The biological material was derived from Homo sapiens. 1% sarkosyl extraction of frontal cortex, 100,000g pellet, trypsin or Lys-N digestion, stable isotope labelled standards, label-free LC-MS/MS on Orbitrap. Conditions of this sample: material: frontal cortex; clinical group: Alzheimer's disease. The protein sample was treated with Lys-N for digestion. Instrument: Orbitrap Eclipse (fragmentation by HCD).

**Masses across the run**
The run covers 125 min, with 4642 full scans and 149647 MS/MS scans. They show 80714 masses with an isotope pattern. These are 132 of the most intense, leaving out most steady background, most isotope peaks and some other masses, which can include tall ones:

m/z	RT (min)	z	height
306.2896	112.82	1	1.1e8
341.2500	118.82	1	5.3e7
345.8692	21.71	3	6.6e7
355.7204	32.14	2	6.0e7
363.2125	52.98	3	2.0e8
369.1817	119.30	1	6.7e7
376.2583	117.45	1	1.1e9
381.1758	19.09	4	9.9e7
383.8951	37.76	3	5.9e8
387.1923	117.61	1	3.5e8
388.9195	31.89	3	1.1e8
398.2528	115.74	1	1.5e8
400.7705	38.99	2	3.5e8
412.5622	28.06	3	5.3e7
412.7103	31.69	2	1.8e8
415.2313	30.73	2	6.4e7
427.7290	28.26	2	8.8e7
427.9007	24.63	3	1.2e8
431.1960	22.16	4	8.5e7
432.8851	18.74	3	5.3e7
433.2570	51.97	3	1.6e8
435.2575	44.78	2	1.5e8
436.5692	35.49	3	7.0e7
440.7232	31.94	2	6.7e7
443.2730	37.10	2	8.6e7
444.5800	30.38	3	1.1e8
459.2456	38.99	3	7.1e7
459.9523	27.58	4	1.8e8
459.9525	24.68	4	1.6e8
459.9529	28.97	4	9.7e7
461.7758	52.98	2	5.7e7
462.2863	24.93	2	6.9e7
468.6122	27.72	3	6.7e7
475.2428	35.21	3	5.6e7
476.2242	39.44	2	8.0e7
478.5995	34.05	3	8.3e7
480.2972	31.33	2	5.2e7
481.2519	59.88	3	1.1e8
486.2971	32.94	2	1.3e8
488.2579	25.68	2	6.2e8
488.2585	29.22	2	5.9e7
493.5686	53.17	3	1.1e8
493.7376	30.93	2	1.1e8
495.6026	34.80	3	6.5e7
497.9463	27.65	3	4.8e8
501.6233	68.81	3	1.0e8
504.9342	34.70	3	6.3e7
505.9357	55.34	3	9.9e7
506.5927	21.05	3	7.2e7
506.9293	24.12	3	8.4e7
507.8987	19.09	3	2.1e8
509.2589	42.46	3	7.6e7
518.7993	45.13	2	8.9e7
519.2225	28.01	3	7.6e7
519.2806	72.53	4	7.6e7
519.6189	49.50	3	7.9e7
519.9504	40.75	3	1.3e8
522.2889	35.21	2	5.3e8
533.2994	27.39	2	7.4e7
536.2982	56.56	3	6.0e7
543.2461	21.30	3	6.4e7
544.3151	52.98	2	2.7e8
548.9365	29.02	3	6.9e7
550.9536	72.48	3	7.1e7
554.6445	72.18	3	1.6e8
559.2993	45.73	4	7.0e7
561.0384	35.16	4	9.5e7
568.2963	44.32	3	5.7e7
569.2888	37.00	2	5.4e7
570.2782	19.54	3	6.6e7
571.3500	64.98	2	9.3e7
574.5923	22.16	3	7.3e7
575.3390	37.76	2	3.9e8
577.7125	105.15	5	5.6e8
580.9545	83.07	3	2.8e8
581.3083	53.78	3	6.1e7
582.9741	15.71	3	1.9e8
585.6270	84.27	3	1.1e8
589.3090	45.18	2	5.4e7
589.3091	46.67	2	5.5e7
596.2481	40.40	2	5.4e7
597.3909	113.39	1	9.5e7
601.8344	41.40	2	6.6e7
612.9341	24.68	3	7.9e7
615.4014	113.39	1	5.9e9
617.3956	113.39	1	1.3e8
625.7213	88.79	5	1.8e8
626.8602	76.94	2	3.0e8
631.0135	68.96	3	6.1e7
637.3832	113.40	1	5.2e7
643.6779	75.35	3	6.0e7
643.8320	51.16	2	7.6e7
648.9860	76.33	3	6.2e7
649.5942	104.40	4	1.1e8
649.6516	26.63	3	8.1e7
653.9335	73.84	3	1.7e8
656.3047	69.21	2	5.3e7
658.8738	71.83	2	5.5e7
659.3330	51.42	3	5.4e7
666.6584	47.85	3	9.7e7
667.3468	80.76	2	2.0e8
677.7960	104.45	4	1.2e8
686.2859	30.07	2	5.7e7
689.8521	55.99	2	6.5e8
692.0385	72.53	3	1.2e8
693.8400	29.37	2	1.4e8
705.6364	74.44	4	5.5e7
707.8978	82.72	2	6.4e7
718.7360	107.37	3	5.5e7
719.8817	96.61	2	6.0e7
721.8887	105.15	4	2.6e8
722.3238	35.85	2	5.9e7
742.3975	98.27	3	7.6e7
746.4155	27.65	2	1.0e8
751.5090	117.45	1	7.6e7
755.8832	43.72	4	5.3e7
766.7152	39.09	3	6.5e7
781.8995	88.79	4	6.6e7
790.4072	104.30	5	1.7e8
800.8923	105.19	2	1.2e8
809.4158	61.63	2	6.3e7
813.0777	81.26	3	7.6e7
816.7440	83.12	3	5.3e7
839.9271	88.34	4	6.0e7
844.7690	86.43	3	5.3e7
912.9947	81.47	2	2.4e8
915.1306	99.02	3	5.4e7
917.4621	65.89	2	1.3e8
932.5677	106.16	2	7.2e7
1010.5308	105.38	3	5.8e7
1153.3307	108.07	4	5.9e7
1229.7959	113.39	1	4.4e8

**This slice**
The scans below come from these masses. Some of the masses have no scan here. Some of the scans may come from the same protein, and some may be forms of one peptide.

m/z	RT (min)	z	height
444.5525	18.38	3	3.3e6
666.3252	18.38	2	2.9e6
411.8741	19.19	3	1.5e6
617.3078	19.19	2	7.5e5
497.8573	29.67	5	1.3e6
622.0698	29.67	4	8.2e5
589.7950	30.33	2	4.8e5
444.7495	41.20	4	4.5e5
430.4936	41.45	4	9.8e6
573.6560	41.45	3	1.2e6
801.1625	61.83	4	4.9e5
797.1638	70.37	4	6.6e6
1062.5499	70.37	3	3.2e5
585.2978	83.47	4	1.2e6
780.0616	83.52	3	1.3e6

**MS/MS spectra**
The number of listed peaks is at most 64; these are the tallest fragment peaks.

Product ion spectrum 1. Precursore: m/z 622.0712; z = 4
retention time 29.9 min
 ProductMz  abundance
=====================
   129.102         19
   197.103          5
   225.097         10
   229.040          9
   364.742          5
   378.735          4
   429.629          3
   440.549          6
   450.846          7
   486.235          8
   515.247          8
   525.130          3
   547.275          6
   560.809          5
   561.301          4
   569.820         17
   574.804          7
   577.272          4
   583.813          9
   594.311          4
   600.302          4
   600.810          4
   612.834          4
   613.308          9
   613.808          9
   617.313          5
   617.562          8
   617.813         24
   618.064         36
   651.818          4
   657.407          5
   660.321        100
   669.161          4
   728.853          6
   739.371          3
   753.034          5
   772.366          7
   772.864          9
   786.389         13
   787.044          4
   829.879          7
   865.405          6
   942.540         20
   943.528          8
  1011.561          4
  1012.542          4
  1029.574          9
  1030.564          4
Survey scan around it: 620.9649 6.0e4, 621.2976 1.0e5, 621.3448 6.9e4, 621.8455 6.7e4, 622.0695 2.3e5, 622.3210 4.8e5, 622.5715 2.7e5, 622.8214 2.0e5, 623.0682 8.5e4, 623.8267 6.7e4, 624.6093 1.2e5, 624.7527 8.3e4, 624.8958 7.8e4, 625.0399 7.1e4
Fragment matches: 197.103 int. SH-CO; 225.097 int. SH; 378.735 b_7++; 440.549 y_11+++; 486.235 y_12+++; 515.247 y_13+++; 547.275 y_9++; 574.804 b_11-H2O++; 577.272 y_15+++; 583.813 b_11++; 617.562 precursor-H2O++++; 617.813 precursor-NH3++++; 618.064 precursor-NH3++++ isotope; 651.818 y_11-NH3++; 657.407 b_6; 660.321 y_11++; 728.853 y_12++; 772.366 y_13++; 772.864 y_13++ isotope; 786.389 y_21+++; 829.879 y_14++; 865.405 y_15++; 942.540 b_9; 1011.561 b_10-H2O; 1012.542 b_10-NH3; 1029.574 b_10
Sequence: KTSRALVADSHPESERISMRQS [0.90]

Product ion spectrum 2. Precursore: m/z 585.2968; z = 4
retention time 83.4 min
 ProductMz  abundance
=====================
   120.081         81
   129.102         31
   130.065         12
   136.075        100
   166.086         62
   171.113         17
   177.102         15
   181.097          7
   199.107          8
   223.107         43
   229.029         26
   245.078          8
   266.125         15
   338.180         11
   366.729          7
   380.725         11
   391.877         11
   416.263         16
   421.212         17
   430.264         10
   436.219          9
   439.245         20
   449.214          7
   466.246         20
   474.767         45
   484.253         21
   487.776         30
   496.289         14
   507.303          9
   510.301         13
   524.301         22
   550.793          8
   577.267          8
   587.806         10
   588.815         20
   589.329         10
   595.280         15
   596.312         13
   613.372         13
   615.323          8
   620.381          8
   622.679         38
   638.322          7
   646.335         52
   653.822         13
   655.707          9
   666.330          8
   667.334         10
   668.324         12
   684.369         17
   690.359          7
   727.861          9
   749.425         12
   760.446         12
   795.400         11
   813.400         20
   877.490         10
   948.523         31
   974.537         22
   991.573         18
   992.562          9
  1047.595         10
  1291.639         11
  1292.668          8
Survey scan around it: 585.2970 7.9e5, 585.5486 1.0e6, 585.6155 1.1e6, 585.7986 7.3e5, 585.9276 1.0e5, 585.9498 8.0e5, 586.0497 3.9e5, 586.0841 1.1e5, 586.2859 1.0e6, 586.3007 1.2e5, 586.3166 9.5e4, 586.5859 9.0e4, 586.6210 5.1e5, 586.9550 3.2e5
Fragment matches: 136.075 Y immonium; 338.180 int. TVH; 439.245 b_7++; 466.246 y_4-H2O; 474.767 b_8++; 484.253 y_4; 507.303 b_4; 524.301 b_9++; 588.815 b_10++; 620.381 b_5; 646.335 b_11++; 667.334 y_6-NH3; 684.369 y_6; 727.861 b_12++; 749.425 b_6; 795.400 y_7-H2O; 813.400 y_7; 877.490 b_7; 948.523 b_8; 1047.595 b_9; 1291.639 b_11
Sequence: KHQILEQAVEDYAETVHQLS [0.99]

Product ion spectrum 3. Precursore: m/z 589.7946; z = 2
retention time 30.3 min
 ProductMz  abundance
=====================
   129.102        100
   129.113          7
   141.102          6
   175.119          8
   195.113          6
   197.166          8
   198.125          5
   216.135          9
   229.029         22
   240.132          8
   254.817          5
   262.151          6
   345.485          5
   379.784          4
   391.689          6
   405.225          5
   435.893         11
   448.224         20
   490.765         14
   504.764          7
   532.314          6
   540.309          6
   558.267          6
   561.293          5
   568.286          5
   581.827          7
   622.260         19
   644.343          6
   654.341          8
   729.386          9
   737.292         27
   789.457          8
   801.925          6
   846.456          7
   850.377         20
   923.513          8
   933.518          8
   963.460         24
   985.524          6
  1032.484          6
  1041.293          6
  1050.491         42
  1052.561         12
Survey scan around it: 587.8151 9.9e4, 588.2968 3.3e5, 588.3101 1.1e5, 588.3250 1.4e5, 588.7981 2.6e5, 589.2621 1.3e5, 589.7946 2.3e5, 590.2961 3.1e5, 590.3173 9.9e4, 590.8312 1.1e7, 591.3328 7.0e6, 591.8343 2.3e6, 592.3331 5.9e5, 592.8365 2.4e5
Fragment matches: 129.113 R immonium; 175.119 y_1; 198.125 b_2-H2O; 216.135 b_2; 262.151 y_2; 540.309 b_5-NH3; 622.260 y_5; 737.292 y_6; 850.377 y_7; 963.460 y_8; 1032.484 y_9-H2O; 1050.491 y_9
Sequence: KSLLDAC[+57.0215]ESR [0.99]

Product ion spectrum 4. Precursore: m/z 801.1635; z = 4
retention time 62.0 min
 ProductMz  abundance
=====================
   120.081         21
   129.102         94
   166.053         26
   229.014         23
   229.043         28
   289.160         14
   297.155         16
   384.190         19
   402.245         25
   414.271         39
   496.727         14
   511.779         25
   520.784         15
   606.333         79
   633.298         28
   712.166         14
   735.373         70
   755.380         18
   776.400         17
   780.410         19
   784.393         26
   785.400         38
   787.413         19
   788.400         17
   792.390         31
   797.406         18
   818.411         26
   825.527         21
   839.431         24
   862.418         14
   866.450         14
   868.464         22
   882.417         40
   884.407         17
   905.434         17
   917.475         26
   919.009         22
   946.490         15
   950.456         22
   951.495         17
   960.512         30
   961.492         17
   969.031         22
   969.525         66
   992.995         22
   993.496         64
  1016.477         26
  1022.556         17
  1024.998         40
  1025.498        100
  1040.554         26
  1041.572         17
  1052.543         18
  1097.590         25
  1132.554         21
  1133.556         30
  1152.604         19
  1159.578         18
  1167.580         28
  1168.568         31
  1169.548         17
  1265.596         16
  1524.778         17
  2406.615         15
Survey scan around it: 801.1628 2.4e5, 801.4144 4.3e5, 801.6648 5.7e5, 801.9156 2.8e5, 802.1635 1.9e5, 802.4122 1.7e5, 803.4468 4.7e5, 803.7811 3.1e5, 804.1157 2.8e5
Fragment matches: 120.081 F immonium; 289.160 y_2; 297.155 int. PAQ; 384.190 int. PAQS; 402.245 y_3; 414.271 b_4; 496.727 y_8-H2O++; 511.779 b_11-H2O++; 520.784 b_11++; 606.333 y_5; 633.298 y_11++; 735.373 y_6; 780.410 b_8-NH3; 818.411 y_7-CH4SO; 882.417 y_7; 960.512 b_19-NH3++; 969.031 b_19++; 992.995 y_18-CH4SO++; 1016.477 y_18-NH3++; 1022.556 b_11-H2O; 1024.998 y_18++; 1040.554 b_11; 1052.543 b_21-NH3++; 1167.580 y_21++; 1265.596 y_11
Sequence: KTALPAQSAATLPARTQETPSAQM[+15.9949]EGFLNR [0.90]

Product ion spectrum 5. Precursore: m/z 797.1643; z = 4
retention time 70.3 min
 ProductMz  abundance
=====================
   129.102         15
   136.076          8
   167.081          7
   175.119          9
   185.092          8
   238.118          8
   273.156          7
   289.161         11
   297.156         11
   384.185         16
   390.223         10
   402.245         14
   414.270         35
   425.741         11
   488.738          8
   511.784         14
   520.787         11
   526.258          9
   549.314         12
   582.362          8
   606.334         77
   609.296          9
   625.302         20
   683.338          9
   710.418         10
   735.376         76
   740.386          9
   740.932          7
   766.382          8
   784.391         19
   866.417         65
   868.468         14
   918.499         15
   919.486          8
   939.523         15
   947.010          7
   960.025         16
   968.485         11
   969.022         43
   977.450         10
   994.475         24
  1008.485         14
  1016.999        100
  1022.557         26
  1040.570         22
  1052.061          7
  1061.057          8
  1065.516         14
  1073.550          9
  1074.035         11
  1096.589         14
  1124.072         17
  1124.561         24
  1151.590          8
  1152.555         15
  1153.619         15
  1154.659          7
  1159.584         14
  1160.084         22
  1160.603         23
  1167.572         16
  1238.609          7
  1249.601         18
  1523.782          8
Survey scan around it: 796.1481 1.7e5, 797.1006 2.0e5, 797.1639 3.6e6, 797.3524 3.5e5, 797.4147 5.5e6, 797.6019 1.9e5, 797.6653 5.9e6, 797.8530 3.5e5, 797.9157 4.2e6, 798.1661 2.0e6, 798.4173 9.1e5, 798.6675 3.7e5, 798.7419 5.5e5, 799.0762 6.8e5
Compared with scan 4, the neutral mass is about 16.00 Da lighter. The peaks in common include scan 4's b_4, b_11, b_11++, b_19++, y_2, y_3, y_5 and y_6. Moved by the same mass, divided by the ion's charge: that scan's y_7 to 866.417, y_11 to 1249.601, y_11++ to 625.302, y_18++ to 1016.999, y_21++ to 1159.584.
Fragment matches: 167.081 int. PS-H2O; 175.119 y_1; 185.092 int. PS; 289.161 y_2; 297.156 int. PAQ; 384.185 int. PAQS; 390.223 b_8-H2O++; 402.245 y_3; 414.270 b_4; 425.741 b_9-H2O++; 488.738 y_8-H2O++; 511.784 b_11-H2O++; 520.787 b_11++; 526.258 int. PAQSAA; 549.314 y_4; 582.362 b_6; 606.334 y_5; 625.302 y_11++; 710.418 b_7; 735.376 y_6; 866.417 y_7; 918.499 b_18++; 939.523 b_10; 960.025 b_19-H2O++; 969.022 b_19++; 977.450 y_8-NH3; 994.475 y_8; 1008.485 y_18-NH3++; 1016.999 y_18++; 1022.557 b_11-H2O; 1040.570 b_11; 1052.061 b_21-H2O++; 1061.057 b_21++; 1065.516 y_9; 1073.550 y_19++; 1096.589 b_22++; 1124.072 y_20++; 1152.555 y_10; 1159.584 y_21++; 1160.084 y_21++ isotope; 1160.603 b_23++; 1238.609 y_23++; 1249.601 y_11
Sequence: KTALPAQSAATLPARTQETPSAQMEGFLNR [0.99]

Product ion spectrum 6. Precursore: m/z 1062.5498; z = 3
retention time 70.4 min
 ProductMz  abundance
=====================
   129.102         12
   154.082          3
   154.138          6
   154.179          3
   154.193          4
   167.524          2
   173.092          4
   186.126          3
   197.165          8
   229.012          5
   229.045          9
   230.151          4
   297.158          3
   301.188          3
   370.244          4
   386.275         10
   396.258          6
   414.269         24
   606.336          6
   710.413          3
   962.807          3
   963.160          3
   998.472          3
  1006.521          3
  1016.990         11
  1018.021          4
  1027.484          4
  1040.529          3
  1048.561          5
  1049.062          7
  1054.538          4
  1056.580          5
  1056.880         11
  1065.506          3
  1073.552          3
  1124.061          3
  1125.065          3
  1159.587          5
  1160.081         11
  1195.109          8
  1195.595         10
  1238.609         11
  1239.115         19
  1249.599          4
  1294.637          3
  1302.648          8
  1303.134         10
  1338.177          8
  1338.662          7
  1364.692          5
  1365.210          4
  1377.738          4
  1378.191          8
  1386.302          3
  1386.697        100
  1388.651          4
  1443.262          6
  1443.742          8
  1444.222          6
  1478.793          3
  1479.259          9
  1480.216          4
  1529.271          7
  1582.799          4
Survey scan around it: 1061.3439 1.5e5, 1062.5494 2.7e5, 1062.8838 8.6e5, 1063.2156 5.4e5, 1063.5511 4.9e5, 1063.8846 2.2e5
The same neutral mass as scan 5, in a different charge state and at about the same time. The peaks in common include that scan's y_5, y_9, y_11, y_18++, y_19++, y_20++, y_21++ and y_23++.
Fragment matches: 173.092 int. TA; 230.151 b_2; 297.158 int. PAQ; 301.188 b_3; 386.275 a_4; 396.258 b_4-H2O; 414.269 b_4; 606.336 y_5; 710.413 b_7; 1016.990 y_18++; 1056.880 precursor-NH3+++; 1065.506 y_9; 1073.552 y_19++; 1124.061 y_20++; 1159.587 y_21++; 1160.081 y_21++ isotope; 1195.109 y_22++; 1238.609 y_23++; 1239.115 y_23++ isotope; 1249.599 y_11; 1302.648 y_24++; 1338.177 y_25++; 1378.191 y_26-NH3++; 1386.697 y_26++; 1529.271 y_29++
Sequence: KTALPAQSAATLPARTQETPSAQMEGFLNR [0.99]

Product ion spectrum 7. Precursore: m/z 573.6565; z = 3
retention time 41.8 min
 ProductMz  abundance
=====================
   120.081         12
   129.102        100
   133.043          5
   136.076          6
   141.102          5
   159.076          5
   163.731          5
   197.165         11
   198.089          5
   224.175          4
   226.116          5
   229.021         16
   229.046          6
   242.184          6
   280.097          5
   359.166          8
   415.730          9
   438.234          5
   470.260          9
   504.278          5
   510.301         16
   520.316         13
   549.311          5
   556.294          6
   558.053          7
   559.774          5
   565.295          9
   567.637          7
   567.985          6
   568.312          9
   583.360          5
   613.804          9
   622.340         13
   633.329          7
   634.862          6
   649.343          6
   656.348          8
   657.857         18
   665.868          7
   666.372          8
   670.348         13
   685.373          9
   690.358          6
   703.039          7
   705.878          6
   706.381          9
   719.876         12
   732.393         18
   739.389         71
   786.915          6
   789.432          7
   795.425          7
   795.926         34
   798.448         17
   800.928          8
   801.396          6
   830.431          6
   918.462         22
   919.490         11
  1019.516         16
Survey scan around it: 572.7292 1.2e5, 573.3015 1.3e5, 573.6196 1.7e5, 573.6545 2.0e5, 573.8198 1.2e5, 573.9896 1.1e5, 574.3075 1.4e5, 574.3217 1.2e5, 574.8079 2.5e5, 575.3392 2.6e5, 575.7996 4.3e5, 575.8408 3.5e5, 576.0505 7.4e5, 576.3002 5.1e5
Fragment matches: 136.076 Y immonium; 224.175 b_2-H2O; 242.184 b_2; 415.730 y_7++; 567.985 precursor-NH3+++; 622.340 y_11++; 649.343 y_12-NH3++; 657.857 y_12++; 666.372 b_12++; 739.389 y_13++; 786.915 y_14-H2O++; 795.926 y_14++; 830.431 y_7
Sequence: KLYAGLKDLAEERRG [0.90]

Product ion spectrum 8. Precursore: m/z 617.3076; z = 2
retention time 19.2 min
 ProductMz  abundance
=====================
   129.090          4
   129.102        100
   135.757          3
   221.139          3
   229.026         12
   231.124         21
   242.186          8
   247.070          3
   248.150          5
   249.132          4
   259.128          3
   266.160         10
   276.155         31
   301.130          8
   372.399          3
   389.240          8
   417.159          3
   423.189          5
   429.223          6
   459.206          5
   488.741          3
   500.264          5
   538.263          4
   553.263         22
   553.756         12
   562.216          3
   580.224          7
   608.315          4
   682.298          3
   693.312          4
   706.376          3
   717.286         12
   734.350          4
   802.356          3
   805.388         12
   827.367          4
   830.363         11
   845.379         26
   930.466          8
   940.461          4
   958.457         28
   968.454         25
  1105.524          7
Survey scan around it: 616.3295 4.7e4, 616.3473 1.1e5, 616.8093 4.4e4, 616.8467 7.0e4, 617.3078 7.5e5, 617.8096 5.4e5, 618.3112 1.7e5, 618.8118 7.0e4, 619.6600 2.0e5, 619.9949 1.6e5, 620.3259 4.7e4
Fragment matches: 242.186 int. IK; 248.150 b_2-H2O; 249.132 b_2-NH3; 259.128 y_2-NH3; 266.160 b_2; 276.155 y_2; 301.130 int. HY; 389.240 y_3; 417.159 int. ASEE; 423.189 b_7++; 429.223 b_3; 459.206 int. SEEI; 500.264 b_4; 553.263 y_9++; 608.315 precursor-H2O++; 734.350 y_6; 805.388 y_7; 827.367 b_7-H2O; 845.379 b_7; 930.466 a_8; 940.461 b_8-H2O; 958.457 b_8; 968.454 y_8; 1105.524 y_9
Sequence: KHYASEEIKE [0.99]

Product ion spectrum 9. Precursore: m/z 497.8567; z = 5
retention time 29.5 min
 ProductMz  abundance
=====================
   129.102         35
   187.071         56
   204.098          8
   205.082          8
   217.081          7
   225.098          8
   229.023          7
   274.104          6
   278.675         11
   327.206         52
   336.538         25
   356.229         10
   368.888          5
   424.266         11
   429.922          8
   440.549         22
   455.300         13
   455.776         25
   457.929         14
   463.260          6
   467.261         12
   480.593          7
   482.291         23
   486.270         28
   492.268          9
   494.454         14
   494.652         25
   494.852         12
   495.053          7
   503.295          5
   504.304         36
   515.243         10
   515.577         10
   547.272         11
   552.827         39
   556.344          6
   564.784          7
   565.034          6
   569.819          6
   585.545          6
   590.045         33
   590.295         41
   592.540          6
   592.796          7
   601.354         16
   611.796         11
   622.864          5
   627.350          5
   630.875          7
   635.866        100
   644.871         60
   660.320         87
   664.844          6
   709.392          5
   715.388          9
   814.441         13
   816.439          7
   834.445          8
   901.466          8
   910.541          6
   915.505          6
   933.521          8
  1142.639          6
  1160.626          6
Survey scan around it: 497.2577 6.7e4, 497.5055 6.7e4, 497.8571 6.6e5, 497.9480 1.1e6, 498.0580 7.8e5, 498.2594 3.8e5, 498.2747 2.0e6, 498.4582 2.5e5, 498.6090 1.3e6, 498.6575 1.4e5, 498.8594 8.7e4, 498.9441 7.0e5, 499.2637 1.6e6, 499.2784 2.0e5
The same neutral mass as scan 1, at another charge and at about the same time. Shared peaks include that scan's y_9++, y_11++, y_11+++ and y_13+++.
Fragment matches: 217.081 y_2-NH3; 440.549 y_11+++; 463.260 b_9-NH3++; 494.454 precursor-NH3^5; 494.652 precursor-NH3^5 isotope; 494.852 precursor-NH3^5 2nd isotope; 495.053 precursor-NH3^5 3rd isotope; 515.243 y_13+++; 515.577 y_13+++ isotope; 547.272 y_9++; 611.796 y_10++; 660.320 y_11++
Sequence: KTSRALVADSHPESERISMRQS [0.60]; else other [0.40]
Further peaks fit a co-eluting peptide: KNIVTPRTPPPSQG (3+, m/z 497.95): 204.098 y_2; 356.229 b_3; 455.300 b_4; 556.344 b_5; 910.541 b_8

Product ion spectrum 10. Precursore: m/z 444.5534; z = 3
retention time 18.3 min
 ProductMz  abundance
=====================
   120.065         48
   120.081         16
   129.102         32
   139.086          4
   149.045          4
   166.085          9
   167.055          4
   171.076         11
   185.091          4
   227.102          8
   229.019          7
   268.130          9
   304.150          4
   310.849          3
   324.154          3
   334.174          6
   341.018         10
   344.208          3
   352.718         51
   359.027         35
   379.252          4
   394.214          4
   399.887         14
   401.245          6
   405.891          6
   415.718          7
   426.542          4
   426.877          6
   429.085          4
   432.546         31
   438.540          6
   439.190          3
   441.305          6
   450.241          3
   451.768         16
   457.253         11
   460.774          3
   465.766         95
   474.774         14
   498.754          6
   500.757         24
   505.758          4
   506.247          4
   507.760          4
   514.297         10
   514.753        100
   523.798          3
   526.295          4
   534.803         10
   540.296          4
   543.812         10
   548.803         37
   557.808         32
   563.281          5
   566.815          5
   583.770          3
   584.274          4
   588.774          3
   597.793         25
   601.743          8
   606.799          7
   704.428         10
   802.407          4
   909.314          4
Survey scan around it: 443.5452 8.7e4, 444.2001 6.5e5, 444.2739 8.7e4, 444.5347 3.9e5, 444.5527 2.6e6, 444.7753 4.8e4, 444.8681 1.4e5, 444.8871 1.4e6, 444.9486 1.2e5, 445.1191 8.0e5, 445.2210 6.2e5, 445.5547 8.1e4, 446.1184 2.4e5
Fragment matches: 120.065 y_1; 185.091 int. PS; 227.102 int. PE; 304.150 y_3; 324.154 int. PEP; 352.718 b_6-H3PO4++; 401.245 b_7-H3PO4++; 441.305 b_3; 465.766 b_8-H3PO4++; 506.247 b_8-NH3++; 514.297 b_9-H3PO4++; 514.753 b_8++; 557.808 b_10-H3PO4++; 563.281 b_9++; 597.793 b_10-H2O++; 606.799 b_10++; 704.428 b_6-H3PO4; 802.407 b_6
Sequence: KRRPPS[+79.9663]PEPST [0.95]

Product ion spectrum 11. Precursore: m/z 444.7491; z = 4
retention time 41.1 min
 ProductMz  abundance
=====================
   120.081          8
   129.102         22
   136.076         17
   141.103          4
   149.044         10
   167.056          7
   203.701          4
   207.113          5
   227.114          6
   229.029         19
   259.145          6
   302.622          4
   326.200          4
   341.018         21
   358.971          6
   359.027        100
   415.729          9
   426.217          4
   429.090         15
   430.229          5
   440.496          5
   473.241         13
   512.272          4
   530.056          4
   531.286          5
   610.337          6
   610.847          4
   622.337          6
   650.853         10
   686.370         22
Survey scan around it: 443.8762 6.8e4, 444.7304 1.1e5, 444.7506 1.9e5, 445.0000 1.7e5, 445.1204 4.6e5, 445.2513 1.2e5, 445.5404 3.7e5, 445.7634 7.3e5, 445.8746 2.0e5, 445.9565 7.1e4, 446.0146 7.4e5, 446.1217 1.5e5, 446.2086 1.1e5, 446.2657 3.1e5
Compared with scan 7, this peptide measures about 57.02 Da heavier. The peaks in common include that scan's y_7++. Moved by the same mass, divided by the ion's charge: that scan's y_11++ to 650.853, y_12++ to 686.370.
Fragment matches: 136.076 Y immonium; 259.145 y_4++; 415.729 y_7++; 440.496 precursor-NH3++++; 473.241 y_8++; 512.272 y_13+++; 622.337 y_10++; 650.853 y_11++; 686.370 y_12++
Sequence: KLYAGLK[+57.0215]DLAEERRG [0.70]; else other [0.30]

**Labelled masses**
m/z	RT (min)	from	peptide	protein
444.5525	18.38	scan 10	KRRPPS[+79.9663]PEPST	SPTBN1
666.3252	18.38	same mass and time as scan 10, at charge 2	KRRPPS[+79.9663]PEPST	SPTBN1
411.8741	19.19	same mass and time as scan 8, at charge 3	KHYASEEIKE	SPTBN1
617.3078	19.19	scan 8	KHYASEEIKE	SPTBN1
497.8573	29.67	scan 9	KTSRALVADSHPESERISMRQS (uncertain)	SPTBN1, if the peptide is right
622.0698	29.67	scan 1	KTSRALVADSHPESERISMRQS	SPTBN1
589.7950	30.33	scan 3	KSLLDAC[+57.0215]ESR	SPTBN1
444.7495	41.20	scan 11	KLYAGLK[+57.0215]DLAEERRG (uncertain)	SPTBN1, if the peptide is right
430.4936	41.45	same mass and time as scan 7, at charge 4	KLYAGLKDLAEERRG	SPTBN1
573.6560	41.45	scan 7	KLYAGLKDLAEERRG	SPTBN1
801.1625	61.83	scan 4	KTALPAQSAATLPARTQETPSAQM[+15.9949]EGFLNR	SPTBN1
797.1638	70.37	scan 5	KTALPAQSAATLPARTQETPSAQMEGFLNR	SPTBN1
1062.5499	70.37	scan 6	KTALPAQSAATLPARTQETPSAQMEGFLNR	SPTBN1
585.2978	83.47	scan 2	KHQILEQAVEDYAETVHQLS	SPTBN1
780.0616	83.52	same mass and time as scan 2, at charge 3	KHQILEQAVEDYAETVHQLS	SPTBN1

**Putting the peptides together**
- Scans 1, 2, 3, 4, 5, 6, 7, 8 and 10: 7 peptides of Spectrin beta chain, non-erythrocytic 1 (SPTBN1, Q01082). These scans cover residues 1633-1674, 1678-1692, 1894-1903, 1981-1990, 2097-2107 and 2177-2206 of its 2364 residues. Scans 9 and 11 may belong here too.